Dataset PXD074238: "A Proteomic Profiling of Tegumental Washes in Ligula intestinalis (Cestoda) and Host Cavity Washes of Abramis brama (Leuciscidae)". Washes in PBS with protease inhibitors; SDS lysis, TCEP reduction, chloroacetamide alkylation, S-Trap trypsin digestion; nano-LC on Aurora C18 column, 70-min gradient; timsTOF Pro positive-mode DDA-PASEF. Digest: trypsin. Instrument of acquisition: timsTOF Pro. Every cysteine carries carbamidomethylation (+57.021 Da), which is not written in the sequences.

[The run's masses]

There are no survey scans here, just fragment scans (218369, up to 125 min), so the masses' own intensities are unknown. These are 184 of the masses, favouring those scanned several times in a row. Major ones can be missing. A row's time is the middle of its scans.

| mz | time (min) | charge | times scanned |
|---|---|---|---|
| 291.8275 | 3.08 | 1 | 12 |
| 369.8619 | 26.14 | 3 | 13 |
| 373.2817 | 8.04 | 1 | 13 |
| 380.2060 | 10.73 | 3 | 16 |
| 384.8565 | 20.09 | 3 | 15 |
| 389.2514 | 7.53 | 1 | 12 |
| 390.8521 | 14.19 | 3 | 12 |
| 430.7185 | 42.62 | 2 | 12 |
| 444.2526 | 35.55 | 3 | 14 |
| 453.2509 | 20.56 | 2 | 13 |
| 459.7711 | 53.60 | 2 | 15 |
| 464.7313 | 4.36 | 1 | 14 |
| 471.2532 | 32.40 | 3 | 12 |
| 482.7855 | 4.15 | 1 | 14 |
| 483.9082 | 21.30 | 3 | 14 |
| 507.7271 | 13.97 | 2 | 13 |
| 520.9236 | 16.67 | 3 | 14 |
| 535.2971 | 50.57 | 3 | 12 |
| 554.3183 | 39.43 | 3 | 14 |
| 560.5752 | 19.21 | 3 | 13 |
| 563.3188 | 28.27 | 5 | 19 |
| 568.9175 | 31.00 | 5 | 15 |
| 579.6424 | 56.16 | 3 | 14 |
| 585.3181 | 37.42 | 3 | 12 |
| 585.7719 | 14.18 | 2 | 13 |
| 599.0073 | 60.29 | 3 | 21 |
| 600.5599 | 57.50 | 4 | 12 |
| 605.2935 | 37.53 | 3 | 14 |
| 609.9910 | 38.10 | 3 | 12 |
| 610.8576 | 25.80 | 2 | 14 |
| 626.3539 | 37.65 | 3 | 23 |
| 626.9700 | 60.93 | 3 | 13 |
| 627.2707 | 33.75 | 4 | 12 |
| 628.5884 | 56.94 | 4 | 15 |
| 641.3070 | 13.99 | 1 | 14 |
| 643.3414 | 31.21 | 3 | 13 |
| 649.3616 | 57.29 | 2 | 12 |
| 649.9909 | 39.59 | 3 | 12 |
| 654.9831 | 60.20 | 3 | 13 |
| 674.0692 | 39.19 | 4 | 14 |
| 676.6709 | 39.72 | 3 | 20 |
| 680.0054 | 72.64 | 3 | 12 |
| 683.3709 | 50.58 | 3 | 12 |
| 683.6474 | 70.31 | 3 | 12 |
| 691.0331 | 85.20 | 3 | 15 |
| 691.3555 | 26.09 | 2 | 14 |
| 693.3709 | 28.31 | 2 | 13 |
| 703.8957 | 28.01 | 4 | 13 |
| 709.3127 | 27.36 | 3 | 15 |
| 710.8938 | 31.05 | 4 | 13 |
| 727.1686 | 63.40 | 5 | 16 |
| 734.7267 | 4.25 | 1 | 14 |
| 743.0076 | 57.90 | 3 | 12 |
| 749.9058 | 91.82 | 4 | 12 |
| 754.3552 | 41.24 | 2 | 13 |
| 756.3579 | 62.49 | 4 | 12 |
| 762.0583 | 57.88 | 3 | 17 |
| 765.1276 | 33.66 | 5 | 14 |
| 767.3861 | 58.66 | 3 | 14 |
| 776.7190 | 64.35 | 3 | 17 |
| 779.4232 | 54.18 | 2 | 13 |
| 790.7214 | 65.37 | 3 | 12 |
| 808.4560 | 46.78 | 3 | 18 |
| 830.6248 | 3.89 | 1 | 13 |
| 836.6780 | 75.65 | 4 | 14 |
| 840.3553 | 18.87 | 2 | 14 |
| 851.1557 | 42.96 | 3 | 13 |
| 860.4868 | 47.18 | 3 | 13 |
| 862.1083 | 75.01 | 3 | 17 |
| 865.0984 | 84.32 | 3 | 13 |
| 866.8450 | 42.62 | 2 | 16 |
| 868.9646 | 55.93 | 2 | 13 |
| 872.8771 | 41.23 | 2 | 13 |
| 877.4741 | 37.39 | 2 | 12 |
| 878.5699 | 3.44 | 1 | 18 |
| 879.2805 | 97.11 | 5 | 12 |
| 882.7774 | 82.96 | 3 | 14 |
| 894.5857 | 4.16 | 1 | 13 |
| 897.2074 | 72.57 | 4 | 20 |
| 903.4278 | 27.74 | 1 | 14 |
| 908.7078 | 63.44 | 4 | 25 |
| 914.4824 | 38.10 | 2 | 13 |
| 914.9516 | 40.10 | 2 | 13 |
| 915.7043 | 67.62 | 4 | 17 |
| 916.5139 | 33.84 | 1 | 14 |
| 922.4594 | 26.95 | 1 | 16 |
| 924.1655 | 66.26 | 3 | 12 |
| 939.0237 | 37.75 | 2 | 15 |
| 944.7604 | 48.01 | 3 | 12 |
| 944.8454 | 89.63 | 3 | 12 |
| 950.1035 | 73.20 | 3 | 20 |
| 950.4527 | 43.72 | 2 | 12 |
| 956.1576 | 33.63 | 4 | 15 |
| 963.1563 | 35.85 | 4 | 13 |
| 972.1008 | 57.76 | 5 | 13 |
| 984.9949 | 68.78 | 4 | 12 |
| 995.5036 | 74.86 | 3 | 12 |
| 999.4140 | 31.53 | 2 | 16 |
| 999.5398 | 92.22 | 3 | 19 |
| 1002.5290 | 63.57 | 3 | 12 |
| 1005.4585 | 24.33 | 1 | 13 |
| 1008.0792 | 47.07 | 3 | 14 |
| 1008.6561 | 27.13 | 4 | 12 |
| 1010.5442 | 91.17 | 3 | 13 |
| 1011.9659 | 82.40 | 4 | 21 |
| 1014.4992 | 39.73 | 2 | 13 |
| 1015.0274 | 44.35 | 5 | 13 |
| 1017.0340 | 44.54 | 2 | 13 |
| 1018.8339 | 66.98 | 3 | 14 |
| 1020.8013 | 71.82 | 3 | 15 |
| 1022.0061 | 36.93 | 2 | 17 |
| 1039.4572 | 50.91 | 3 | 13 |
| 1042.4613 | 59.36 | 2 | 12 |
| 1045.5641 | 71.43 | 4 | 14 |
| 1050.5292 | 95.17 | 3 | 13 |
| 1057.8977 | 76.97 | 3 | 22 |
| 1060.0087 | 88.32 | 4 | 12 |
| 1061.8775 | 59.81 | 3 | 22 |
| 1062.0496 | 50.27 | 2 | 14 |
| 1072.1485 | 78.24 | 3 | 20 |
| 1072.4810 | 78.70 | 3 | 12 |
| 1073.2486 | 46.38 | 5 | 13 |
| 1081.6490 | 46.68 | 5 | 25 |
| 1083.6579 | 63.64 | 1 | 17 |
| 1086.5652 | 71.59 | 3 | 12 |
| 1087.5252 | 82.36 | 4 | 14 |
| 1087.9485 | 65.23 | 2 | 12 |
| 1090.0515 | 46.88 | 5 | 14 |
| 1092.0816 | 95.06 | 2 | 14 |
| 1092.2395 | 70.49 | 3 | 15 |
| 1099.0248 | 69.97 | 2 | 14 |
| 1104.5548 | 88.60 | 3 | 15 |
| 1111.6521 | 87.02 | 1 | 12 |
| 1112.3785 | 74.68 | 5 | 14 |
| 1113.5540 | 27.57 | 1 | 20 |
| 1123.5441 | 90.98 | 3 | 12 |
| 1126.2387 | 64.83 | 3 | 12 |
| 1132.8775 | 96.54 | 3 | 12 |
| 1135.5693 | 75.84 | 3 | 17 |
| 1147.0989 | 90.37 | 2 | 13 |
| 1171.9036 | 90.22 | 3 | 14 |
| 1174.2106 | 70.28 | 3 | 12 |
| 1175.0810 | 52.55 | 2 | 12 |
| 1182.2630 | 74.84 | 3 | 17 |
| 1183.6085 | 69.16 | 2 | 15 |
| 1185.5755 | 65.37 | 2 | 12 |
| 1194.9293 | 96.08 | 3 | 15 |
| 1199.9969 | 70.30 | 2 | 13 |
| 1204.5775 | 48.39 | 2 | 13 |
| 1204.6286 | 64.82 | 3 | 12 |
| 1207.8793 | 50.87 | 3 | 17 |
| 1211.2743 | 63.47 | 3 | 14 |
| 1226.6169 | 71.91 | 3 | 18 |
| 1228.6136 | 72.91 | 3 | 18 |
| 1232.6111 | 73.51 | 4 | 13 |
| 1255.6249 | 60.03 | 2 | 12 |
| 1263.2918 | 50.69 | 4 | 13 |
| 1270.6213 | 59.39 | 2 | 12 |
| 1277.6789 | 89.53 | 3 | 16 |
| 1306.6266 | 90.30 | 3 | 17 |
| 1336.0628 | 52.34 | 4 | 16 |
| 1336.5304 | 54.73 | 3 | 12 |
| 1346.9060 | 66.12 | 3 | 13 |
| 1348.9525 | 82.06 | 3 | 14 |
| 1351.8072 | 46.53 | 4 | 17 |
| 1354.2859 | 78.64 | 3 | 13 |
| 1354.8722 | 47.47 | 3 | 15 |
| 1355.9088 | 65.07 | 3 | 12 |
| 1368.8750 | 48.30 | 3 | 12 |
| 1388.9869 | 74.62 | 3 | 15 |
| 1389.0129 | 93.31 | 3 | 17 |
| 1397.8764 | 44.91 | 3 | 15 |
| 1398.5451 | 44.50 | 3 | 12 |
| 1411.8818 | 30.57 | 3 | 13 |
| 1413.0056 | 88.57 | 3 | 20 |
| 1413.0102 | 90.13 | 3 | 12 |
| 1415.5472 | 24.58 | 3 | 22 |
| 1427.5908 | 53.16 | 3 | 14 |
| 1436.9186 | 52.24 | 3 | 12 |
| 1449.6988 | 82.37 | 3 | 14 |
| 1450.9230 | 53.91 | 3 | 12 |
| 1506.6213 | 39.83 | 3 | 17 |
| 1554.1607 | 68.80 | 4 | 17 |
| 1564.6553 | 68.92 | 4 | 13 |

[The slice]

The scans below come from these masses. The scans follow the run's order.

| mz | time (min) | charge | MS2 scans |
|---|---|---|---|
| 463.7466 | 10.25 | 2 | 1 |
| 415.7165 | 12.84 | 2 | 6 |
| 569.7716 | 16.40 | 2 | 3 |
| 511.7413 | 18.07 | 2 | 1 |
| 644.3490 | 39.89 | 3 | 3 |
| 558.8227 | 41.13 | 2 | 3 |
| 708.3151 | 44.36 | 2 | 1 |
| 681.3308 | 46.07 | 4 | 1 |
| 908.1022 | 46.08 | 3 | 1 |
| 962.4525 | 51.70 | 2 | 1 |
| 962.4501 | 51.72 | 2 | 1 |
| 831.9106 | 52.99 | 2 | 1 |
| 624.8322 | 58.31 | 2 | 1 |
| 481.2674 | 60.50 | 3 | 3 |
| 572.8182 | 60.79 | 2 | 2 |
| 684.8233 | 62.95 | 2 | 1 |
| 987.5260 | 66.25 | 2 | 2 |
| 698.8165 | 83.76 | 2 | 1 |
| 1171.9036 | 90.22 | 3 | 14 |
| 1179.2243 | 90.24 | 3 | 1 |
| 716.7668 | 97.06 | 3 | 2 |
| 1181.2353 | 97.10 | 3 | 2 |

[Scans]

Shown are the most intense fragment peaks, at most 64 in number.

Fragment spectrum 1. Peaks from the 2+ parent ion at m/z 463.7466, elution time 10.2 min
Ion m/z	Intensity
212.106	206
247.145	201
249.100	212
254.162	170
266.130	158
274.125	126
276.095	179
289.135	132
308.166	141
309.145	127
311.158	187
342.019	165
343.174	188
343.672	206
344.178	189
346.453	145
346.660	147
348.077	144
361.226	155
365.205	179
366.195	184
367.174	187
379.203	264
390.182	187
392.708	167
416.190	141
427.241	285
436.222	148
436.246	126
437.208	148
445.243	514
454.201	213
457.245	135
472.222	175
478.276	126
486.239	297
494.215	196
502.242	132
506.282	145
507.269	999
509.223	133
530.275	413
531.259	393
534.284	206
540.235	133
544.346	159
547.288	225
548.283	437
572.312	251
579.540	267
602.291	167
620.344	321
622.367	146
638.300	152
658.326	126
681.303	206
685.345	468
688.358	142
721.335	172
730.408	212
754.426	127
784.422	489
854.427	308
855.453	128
Potential peptides:
  AAVHQLCK	99%
Explained peaks: y4-NH3++ (266.13), y5++ (343.17), b4 (379.20), y6++ (392.71), internal VHQL (478.28), b5 (507.27), y4-H2O (530.28), y4-NH3 (531.26), y4 (548.28), b6 (620.34), y5 (685.35), y6 (784.42), y7 (855.45)

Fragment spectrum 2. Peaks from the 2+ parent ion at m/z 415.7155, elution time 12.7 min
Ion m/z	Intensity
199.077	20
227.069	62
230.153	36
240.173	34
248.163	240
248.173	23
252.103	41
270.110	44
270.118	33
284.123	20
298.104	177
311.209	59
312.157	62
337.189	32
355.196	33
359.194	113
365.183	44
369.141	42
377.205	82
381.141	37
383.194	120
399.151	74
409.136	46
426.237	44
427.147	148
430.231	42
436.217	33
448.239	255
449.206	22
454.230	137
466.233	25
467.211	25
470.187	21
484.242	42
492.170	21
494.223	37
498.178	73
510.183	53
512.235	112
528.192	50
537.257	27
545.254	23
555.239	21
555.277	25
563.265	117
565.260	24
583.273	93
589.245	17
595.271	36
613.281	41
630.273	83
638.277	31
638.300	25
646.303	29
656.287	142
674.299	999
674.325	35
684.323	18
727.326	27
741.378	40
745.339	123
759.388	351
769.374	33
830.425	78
Potential peptides:
  ALT[-18.0106]DAETK	75%
  ALTD[-18.0106]AETK	10%
Explained peaks (best match): y2-H2O (230.15), a3 (240.17), y2 (248.16), internal T[-18.0106]DA (270.11), internal LT[-18.0106]D (312.16), a4 (355.20), y3-H2O (359.19), b4-H2O (365.18), y3 (377.21), b4 (383.19), internal T[-18.0106]DAE (399.15), a5 (426.24), y4-H2O (430.23), b5-H2O (436.22), y4 (448.24), b5 (454.23), y5-H2O (545.25), a6 (555.28), y5 (563.27), b6-H2O (565.26), b6 (583.27), y6 (646.30), b7 (684.32), y7-H2O (741.38), y7 (759.39), p (830.43)

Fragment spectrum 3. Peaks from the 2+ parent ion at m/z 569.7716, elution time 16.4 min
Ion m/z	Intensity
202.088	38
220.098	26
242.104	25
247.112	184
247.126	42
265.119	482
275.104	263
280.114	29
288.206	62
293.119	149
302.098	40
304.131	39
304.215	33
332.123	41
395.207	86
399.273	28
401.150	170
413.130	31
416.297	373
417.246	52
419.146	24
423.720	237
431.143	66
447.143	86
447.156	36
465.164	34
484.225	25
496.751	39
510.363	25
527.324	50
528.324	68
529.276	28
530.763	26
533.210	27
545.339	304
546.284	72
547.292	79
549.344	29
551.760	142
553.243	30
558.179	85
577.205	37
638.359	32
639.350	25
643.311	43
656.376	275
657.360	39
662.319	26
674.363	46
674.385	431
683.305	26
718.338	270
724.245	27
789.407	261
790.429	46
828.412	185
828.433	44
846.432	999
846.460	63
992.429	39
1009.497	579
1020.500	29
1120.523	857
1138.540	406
Potential peptides: unknown

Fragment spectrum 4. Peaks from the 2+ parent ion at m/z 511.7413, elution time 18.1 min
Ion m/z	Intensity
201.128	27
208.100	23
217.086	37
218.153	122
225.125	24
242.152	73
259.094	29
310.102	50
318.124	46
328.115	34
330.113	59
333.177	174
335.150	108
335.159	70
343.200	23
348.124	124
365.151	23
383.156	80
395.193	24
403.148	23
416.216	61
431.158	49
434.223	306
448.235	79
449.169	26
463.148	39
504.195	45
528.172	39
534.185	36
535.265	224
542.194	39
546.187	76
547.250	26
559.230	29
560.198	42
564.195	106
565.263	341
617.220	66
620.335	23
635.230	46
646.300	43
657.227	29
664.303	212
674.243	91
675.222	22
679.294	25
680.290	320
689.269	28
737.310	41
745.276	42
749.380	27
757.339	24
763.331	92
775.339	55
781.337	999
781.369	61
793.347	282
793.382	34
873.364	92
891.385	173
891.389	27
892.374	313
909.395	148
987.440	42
Potential peptides:
  LQTDMTDAK	99%
Explained peaks: b2-NH3 (225.13), b2 (242.15), internal TDM-H2O (330.11), y3 (333.18), b3 (343.20), internal TDM (348.12), y4-H2O (416.22), y4 (434.22), internal TDMT (449.17), internal DMTD (463.15), y5-H2O (547.25), y5 (565.26), y6 (680.29), y7-H2O (763.33), y7 (781.34), y8-H2O (891.39), y8-NH3 (892.37), y8 (909.40)

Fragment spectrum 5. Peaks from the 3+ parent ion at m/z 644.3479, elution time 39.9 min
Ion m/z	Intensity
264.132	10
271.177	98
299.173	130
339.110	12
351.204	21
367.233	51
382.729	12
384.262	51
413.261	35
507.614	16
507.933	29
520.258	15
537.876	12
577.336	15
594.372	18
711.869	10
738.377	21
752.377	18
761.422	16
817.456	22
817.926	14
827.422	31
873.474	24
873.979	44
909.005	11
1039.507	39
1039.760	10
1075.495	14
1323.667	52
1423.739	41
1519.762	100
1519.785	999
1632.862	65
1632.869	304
Potential peptides:
  GGAILPVQRPDVTTTYSR	90%
Explained peaks: a4 (271.18), b4 (299.17), y9++ (520.26), y12++ (711.87), y7 (827.42), y15++ (873.47), y15++ M+1 (873.98), y16++ (909.01), y9 (1039.51), y11 (1323.67), y13 (1519.79), y14 (1632.87)

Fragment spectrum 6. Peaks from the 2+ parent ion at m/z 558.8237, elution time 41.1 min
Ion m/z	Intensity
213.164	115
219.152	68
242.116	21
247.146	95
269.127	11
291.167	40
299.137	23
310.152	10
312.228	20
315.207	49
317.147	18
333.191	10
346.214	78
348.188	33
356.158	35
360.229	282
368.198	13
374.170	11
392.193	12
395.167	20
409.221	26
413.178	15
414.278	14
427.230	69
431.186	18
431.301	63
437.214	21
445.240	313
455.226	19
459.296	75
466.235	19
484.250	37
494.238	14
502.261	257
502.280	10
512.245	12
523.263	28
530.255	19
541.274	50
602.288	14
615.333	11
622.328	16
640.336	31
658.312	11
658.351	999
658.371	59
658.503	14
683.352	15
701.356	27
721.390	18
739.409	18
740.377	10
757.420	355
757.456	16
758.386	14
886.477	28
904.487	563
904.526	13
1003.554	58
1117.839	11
Potential peptides:
  IVFVVGGPGSGK	99%
Explained peaks: internal PGS (242.12), internal VF (247.15), y3 (291.17), internal GPGS (299.14), internal VFV (346.21), y4 (348.19), b3 (360.23), y5-H2O (427.23), a4 (431.30), y5 (445.24), b4 (459.30), y6-H2O (484.25), y6 (502.26), y11++ (502.28), y7-H2O (541.27), y8-H2O (640.34), y8 (658.35), y9-H2O (739.41), y9 (757.42), y10-H2O (886.48), y10 (904.49), y11 (1003.55)

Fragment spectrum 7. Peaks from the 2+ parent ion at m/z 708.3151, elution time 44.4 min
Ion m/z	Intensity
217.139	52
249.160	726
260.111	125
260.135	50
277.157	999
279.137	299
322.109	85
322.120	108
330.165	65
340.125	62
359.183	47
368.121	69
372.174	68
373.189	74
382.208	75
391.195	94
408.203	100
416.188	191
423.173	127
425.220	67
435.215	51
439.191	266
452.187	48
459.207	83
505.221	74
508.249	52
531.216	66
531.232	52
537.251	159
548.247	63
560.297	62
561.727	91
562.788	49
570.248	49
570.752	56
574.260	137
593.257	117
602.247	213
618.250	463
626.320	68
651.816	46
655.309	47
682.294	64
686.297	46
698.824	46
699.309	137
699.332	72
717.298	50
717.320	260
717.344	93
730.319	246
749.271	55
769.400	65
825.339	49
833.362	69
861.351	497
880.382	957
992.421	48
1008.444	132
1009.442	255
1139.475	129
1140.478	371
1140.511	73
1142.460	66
Potential peptides:
  YIMQYVSDHPY	99%
Explained peaks: a2 (249.16), b2 (277.16), y2 (279.14), internal SDH (340.13), internal IMQ (373.19), internal QYV (391.20), b3 (408.20), y3 (416.19), internal MQY (423.17), internal VSDH (439.19), y4 (531.22), y9-NH3++ (561.73), y9++ (570.25), y9++ M+1 (570.75), y5 (618.25), b5-NH3 (682.29), b5 (699.31), y6 (717.32), y7 (880.38), y8 (1008.44), y9 (1139.48)

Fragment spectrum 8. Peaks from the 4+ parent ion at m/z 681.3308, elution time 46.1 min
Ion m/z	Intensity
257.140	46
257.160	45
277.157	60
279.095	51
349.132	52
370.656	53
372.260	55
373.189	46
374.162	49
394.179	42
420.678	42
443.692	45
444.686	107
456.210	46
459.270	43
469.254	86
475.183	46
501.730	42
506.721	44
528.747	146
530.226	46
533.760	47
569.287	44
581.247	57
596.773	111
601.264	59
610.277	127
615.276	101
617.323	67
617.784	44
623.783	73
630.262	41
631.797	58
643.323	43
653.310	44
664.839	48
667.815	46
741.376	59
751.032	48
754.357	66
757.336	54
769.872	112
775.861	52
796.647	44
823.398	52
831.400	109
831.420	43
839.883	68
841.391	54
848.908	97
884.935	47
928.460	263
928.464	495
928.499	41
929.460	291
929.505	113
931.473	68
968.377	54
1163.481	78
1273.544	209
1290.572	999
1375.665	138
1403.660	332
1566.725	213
Potential peptides:
  KAGEDM[+15.9949]HTIGYAIYEVPSQFHGQK	90%
Explained peaks: b3 (257.16), internal IY (277.16), b8++ (443.69), y4 (469.25), b10++ (528.75), b11-H2O++ (601.26), b11++ (610.28), b6-H2O (630.26), y7 (831.42), b15-NH3++ (839.88), y8 (928.46), y8 M+1 (929.46), b12-NH3 (1273.54), b12 (1290.57), a13 (1375.67), b13 (1403.66), b14 (1566.73)

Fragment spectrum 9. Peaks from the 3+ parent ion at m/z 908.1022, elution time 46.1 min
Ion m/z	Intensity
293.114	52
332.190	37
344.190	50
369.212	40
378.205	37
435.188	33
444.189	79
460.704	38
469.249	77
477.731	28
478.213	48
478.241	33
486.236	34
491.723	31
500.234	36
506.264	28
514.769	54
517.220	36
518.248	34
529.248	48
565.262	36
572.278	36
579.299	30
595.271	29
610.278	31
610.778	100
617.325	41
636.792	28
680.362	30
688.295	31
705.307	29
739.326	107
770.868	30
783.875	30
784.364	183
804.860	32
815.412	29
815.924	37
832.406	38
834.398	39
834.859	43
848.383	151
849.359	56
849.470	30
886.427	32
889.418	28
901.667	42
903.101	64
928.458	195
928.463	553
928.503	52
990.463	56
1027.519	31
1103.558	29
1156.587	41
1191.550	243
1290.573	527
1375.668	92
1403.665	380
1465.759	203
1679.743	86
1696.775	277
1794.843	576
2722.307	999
Same neutral mass as scan 8, in a different charge state and at about the same time. The peaks in common include that scan's b11++, b12, b13, y4 and y8.
Potential peptides:
  KAGEDM[+15.9949]HTIGYAIYEVPSQFHGQK	90%
Explained peaks: y3 (332.19), y4 (469.25), b9-NH3++ (491.72), b9++ (500.23), b11++ (610.28), b12-H2O++ (636.79), b14++ (783.88), b15++ (848.38), b16-NH3++ (889.42), y8 (928.46), y9 (1027.52), y10 (1156.59), b12 (1290.57), a13 (1375.67), b13 (1403.67), b16 (1794.84), p (2722.31)

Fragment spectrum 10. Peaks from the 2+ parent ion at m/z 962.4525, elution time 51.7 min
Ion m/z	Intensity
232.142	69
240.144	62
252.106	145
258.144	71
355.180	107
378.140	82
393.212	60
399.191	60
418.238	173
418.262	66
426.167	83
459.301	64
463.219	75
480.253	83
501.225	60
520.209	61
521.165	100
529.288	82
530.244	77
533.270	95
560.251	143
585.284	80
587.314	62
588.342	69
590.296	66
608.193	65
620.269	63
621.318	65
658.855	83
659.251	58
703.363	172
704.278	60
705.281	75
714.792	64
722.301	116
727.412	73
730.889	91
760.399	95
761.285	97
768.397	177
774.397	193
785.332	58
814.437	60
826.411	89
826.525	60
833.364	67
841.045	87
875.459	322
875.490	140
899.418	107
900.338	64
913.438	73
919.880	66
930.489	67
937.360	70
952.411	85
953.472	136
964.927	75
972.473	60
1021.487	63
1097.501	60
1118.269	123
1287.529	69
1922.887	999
Potential peptides:
  ACSDSSLSQITAGLDSVGR	90%
Explained peaks: y2 (232.14), y4 (418.24), b5 (521.17), y5 (533.27), b6 (608.19), y13++ (658.86), y7 (703.36), y8 (774.40), y9 (875.46)

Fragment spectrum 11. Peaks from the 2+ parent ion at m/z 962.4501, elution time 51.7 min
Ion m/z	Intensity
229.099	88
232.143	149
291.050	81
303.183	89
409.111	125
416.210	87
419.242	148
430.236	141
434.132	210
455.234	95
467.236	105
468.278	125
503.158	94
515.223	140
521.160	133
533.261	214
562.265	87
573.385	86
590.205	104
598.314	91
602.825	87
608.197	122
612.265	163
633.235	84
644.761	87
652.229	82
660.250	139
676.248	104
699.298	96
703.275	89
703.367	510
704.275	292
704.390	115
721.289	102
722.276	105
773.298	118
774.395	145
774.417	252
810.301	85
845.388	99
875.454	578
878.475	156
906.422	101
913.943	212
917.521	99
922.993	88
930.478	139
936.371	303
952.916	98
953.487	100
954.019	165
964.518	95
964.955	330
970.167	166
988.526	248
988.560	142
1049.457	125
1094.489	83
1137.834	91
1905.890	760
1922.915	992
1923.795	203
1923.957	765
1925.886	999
Same precursor as scan 10 and at about the same time. The peaks in common include that scan's b5, b6, y2, y5, y7 and y9.
Potential peptides:
  ACSDSSLSQITAGLDSVGR	99%
Explained peaks: y2 (232.14), internal SLSQ (416.21), b4 (434.13), b5-H2O (503.16), b5 (521.16), y5 (533.26), b6 (608.20), b7-H2O (703.28), y7 (703.37), b7 (721.29), y8 (774.42), y9 (875.45), b9 (936.37), y10 (988.53), b10 (1049.46)

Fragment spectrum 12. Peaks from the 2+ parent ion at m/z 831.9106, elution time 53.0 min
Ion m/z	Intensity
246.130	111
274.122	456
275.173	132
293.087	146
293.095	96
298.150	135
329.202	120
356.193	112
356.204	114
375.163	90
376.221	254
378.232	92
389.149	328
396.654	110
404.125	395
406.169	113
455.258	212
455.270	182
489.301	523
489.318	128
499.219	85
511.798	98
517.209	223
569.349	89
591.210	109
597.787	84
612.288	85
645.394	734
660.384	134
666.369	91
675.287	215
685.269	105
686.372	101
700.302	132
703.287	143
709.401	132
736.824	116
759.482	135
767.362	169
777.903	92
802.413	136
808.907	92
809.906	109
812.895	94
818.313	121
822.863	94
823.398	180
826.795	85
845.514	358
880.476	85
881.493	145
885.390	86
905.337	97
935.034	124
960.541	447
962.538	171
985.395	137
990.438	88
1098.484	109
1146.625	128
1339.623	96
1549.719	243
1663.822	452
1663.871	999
Potential peptides:
  ICDQWDSLGVLTQK	99%
Explained peaks: a2 (246.13), b2 (274.12), y2 (275.17), y3 (376.22), b3 (389.15), internal CDQ (404.13), y4 (489.30), b4 (517.21), y6 (645.39), b5-H2O (685.27), b5 (703.29), b6 (818.31), p-NH3++ (823.40), y8 (845.51), b7 (905.34), y9 (960.54), y10 (1146.63), y13 (1549.72)

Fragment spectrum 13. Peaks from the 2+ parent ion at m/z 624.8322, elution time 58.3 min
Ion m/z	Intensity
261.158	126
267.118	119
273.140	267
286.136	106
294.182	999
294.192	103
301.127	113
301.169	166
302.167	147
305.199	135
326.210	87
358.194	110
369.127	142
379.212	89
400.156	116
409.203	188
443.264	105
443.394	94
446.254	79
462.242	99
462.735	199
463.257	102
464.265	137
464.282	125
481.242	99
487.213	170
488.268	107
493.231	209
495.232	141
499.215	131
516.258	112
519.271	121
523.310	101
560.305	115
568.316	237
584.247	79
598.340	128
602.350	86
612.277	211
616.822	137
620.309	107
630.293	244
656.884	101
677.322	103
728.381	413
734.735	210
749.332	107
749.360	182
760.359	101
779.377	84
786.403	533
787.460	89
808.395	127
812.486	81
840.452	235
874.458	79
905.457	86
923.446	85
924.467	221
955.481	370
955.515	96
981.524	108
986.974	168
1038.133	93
Potential peptides:
  [+42.0106]-AVLHYTLDFK	95%
Explained peaks: y2 (294.18), b3 (326.21), y3 (409.20), y7++ (462.24), internal YTLD (493.23), y9++ (568.32), y6 (786.40), b7 (840.45), y7-H2O (905.46), y7 (923.45), b8 (955.48)

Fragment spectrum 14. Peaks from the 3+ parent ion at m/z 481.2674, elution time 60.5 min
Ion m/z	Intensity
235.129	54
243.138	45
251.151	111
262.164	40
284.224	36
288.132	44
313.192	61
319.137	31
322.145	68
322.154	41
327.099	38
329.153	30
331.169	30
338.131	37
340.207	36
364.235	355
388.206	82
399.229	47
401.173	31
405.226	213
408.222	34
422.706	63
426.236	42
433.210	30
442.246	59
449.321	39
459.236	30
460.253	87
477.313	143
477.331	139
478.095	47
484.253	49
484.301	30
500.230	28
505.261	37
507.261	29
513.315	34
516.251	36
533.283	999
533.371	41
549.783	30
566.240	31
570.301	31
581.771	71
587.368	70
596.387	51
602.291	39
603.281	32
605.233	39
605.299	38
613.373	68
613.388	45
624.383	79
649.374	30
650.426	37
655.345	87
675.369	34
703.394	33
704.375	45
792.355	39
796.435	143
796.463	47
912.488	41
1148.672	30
Potential peptides:
  LHLIFDGIGAMVR	99%
Explained peaks: b2 (251.15), b3 (364.24), y3-NH3 (388.21), y3 (405.23), internal IFDG (433.21), a4 (449.32), y4-NH3 (459.24), b4 (477.31), y5-NH3 (516.25), y5 (533.28), a5 (596.39), b5 (624.38), y7 (703.39), b7 (796.44)

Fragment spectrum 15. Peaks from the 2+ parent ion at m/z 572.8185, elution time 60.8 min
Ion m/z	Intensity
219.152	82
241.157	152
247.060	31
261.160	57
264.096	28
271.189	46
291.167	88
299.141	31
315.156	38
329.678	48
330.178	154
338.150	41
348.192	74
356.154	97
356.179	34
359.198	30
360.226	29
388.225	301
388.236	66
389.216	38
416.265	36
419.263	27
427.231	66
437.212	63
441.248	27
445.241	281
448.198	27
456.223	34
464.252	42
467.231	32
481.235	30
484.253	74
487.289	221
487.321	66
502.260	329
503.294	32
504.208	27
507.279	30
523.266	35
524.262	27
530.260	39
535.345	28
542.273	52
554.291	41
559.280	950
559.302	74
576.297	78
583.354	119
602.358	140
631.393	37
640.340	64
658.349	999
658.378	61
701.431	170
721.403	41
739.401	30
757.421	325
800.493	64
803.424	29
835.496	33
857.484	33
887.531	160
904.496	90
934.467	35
Relative to scan 6, this peptide measures about 27.99 Da heavier. Shared peaks include scan 6's y3, y4, y5, y6, y8, y9 and y10. Shifted by that mass: scan 6's b3 to 388.23, b4 to 487.29.
Potential peptides:
  [+27.9949]-IVFVVGGPGSGK	90%
Explained peaks: b2 (241.16), y3 (291.17), y8++ (329.68), y4-H2O (330.18), y4 (348.19), a3 (360.23), b3 (388.23), y5-H2O (427.23), y5 (445.24), y6-H2O (484.25), b4 (487.29), y6 (502.26), y7 (559.28), y8-H2O (640.34), y8 (658.35), y9-H2O (739.40), y9 (757.42), y10 (904.50)

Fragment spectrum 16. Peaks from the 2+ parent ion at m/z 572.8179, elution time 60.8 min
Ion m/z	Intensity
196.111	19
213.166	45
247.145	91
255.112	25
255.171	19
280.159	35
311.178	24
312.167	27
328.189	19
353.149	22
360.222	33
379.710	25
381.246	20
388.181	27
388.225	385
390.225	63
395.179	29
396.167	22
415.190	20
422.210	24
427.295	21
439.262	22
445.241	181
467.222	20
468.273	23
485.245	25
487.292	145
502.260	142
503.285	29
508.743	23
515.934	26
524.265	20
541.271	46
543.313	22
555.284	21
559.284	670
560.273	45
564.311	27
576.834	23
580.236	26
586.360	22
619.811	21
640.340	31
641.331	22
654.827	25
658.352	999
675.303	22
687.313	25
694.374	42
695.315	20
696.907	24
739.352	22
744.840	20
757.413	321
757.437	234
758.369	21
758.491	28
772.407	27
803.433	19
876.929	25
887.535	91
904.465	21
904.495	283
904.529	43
The same precursor as scan 15 and at about the same time. Recurring here: that scan's b3, b4, y5, y6, y7, y8, y9 and y10.
Potential peptides:
  [+27.9949]-IVFVVGGPGSGK	90%
Explained peaks: internal VF (247.15), b3 (388.23), y5 (445.24), b4 (487.29), y6 (502.26), y7-H2O (541.27), y7 (559.28), p-NH3++ (564.31), b5 (586.36), y8-H2O (640.34), y8-NH3 (641.33), y8 (658.35), y9 (757.41), y10 (904.50)

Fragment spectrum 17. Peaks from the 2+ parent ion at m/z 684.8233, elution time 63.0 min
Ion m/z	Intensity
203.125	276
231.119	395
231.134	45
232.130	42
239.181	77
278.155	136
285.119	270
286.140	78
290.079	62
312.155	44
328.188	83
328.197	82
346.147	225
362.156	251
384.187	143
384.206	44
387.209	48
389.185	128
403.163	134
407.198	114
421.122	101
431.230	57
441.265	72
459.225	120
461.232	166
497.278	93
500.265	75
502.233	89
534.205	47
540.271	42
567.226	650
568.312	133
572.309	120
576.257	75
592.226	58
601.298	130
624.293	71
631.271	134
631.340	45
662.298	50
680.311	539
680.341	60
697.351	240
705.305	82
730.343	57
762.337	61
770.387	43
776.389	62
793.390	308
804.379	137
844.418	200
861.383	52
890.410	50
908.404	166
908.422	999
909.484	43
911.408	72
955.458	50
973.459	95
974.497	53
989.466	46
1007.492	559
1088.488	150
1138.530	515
Potential peptides:
  MVMVDLLCEMK	99%
Explained peaks: a2 (203.13), b2 (231.12), y2 (278.16), internal CE (290.08), internal VDL (328.19), b3 (362.16), internal LLC (387.21), y3-H2O (389.19), internal LCE (403.16), y3 (407.20), internal CEM (421.12), internal MVDL (459.23), b4 (461.23), internal DLLC (502.23), internal LCEM (534.21), y4 (567.23), b5 (576.26), y5-H2O (662.30), y5 (680.31), y6 (793.39), y7-H2O (890.41), y7 (908.42), y8-H2O (989.47), y8 (1007.49), y9 (1138.53)

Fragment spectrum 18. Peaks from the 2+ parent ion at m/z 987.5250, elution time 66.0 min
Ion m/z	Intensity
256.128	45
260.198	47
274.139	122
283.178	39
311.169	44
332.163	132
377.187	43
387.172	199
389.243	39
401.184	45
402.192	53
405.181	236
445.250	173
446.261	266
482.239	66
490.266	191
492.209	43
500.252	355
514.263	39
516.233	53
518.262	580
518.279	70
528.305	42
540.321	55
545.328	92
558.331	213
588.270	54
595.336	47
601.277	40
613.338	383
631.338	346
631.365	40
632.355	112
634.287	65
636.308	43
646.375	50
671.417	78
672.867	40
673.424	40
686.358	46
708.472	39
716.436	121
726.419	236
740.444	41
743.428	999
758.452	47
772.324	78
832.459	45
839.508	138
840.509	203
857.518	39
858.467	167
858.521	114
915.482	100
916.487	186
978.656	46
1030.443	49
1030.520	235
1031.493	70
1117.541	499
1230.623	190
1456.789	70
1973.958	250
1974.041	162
Potential peptides: no reliable match

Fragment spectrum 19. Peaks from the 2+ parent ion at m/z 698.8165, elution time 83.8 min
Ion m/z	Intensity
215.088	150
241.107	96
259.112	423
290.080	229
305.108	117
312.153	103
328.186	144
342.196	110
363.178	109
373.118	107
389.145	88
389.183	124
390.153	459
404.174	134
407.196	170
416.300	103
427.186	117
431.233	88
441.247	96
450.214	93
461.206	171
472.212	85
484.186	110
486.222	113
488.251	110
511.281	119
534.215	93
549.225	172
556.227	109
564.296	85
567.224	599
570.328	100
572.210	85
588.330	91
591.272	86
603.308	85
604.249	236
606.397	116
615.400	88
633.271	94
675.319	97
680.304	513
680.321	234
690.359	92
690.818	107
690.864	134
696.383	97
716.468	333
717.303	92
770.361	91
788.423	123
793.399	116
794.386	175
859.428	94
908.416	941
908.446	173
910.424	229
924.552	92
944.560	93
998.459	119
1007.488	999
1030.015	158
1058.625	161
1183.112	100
Against scan 17, the neutral mass is about 27.99 Da heavier. Recurring here: scan 17's y3, y4, y5, y6, y7 and y8. Shifted by that mass: that scan's b2 to 259.11, b3 to 390.15, b5 to 604.25.
Potential peptides:
  [+27.9949]-MVMVDLLCEMK	90%
Explained peaks: b2 (259.11), internal CE (290.08), internal VDL (328.19), y3-H2O (389.18), b3 (390.15), y3 (407.20), y4-H2O (549.23), y4 (567.22), b5 (604.25), y5 (680.30), y6 (793.40), y7 (908.42), y8 (1007.49)

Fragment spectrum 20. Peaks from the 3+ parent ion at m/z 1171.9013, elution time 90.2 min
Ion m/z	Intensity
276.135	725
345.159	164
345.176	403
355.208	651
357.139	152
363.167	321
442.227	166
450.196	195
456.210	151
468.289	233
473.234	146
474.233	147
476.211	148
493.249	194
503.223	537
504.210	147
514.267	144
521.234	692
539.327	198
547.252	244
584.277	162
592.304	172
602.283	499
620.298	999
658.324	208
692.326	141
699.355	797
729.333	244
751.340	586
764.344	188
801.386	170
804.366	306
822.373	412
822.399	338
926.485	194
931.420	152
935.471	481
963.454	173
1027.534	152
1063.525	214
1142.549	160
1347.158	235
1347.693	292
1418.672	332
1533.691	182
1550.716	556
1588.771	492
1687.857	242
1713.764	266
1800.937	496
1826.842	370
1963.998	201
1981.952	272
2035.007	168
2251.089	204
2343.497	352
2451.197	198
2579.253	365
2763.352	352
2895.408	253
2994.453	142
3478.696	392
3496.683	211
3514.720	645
Potential peptides:
  FQSSAVMALQEASEAYLVGLFEDTNLCAIHAK	99%
Explained peaks: b2 (276.14), b3-H2O (345.16), internal SSAV (345.18), y3 (355.21), b3 (363.17), internal ALQE (442.23), b4 (450.20), y4 (468.29), b5-H2O (503.22), b5-NH3 (504.21), y9++ (514.27), b5 (521.23), y5 (539.33), a6 (592.30), b6-H2O (602.28), b6 (620.30), y6 (699.36), b7 (751.34), b8-H2O (804.37), b8 (822.37), y8 (926.49), b9 (935.47), y9 (1027.53), b10 (1063.53), y10 (1142.55), y12 (1418.67), b15-NH3 (1533.69), b15 (1550.72), y14 (1588.77), y15 (1687.86), b16 (1713.76), y16 (1800.94), b17 (1826.84), y17 (1964.00), y18 (2035.01), y20 (2251.09), y22 (2451.20), y23 (2579.25), y25 (2763.35)

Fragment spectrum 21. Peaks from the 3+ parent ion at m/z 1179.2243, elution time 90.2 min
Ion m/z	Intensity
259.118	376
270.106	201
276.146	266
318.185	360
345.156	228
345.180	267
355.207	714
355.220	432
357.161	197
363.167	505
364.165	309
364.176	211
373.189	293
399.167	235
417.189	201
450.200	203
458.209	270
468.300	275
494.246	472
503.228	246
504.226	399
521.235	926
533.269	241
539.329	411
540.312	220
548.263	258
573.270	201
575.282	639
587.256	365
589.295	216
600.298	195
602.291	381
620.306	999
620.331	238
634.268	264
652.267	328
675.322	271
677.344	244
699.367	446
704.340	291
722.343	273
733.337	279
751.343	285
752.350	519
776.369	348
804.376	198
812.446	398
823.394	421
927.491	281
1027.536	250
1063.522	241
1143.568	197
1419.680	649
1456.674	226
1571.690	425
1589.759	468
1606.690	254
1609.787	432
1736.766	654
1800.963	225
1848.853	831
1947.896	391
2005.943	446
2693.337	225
Potential peptides:
  FQSSAVMALQEASEAYLVGLFEDTNLCAIHAK + a sodium ion in place of a proton (+21.982 Da) (site open)	40%
Explained peaks: b3-H2O (345.16), internal SSAV (345.18), y3 (355.21), b3 (363.17), internal AVMA (373.19), b4 (450.20), y4 (468.30), b5-H2O (503.23), b5 (521.24), y5 (539.33), b6-H2O (602.29), b6 (620.31), y6 (699.37), b7-H2O (733.34), b7 (751.34), b8-H2O (804.38), y7 (812.45), y9 (1027.54), b10 (1063.52), y16 (1800.96), b17 (1848.85), b18 (1947.90)

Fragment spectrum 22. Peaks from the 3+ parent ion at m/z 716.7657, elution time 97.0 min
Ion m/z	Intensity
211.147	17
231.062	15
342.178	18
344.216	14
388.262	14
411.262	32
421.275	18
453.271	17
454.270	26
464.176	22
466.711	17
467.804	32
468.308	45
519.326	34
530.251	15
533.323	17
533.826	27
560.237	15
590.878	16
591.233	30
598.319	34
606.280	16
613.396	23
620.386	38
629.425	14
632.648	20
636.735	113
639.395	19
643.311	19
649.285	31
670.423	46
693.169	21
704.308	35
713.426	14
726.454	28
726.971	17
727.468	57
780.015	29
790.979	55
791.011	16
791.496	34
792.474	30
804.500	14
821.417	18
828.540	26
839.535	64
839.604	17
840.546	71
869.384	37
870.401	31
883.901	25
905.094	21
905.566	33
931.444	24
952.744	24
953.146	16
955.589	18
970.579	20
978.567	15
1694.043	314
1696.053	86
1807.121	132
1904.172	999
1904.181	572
Potential peptides: unknown

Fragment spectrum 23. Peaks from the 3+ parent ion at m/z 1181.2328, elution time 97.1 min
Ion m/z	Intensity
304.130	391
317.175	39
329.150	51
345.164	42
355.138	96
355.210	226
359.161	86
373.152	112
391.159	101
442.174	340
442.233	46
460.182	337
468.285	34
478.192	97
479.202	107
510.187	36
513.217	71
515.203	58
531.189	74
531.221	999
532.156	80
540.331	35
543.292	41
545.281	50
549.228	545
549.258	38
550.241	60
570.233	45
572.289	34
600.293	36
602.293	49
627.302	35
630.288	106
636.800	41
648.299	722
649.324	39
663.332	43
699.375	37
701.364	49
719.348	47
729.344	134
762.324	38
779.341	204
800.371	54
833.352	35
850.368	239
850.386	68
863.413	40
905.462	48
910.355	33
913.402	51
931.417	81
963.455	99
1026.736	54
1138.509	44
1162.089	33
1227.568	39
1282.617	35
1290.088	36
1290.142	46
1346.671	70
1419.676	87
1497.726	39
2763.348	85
Potential peptides:
  [+27.9949]-FQSSAVMALQEASEAYLVGLFEDTNLCAIHAK	40%
Explained peaks: b2 (304.13), y3 (355.21), b3-H2O (373.15), b3 (391.16), b4-H2O (460.18), y4 (468.29), b4 (478.19), b5-H2O (531.22), b5 (549.23), y11-H2O++ (627.30), b6-H2O (630.29), b6 (648.30), b7-NH3 (762.32), b7 (779.34), b8-NH3 (833.35), b8 (850.37), b9 (963.46), y23++ (1290.14), y24++ (1346.67), y25 (2763.35)

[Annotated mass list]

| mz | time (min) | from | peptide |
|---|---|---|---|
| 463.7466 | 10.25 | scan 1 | AAVHQLCK |
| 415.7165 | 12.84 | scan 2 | ALT[-18.0106]DAETK (site uncertain) |
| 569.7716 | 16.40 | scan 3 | not assigned |
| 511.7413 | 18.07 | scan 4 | LQTDMTDAK |
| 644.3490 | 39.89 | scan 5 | GGAILPVQRPDVTTTYSR |
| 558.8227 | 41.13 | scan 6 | IVFVVGGPGSGK |
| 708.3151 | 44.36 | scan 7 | YIMQYVSDHPY |
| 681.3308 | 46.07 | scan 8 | KAGEDM[+15.9949]HTIGYAIYEVPSQFHGQK |
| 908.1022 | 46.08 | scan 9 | KAGEDM[+15.9949]HTIGYAIYEVPSQFHGQK |
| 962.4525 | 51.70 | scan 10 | ACSDSSLSQITAGLDSVGR |
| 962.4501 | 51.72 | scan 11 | ACSDSSLSQITAGLDSVGR |
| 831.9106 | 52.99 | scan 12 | ICDQWDSLGVLTQK |
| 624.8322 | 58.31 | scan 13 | [+42.0106]-AVLHYTLDFK |
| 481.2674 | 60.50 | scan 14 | LHLIFDGIGAMVR |
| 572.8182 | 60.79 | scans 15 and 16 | [+27.9949]-IVFVVGGPGSGK |
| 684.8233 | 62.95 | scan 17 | MVMVDLLCEMK |
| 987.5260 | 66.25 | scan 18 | not assigned |
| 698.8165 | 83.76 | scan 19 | [+27.9949]-MVMVDLLCEMK |
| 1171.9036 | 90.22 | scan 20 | FQSSAVMALQEASEAYLVGLFEDTNLCAIHAK |
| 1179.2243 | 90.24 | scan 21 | FQSSAVMALQEASEAYLVGLFEDTNLCAIHAK plus a sodium ion in place of a proton (+21.982 Da), site not determined (only a guess) |
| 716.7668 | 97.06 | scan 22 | not assigned |
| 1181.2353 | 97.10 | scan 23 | [+27.9949]-FQSSAVMALQEASEAYLVGLFEDTNLCAIHAK (only a guess) |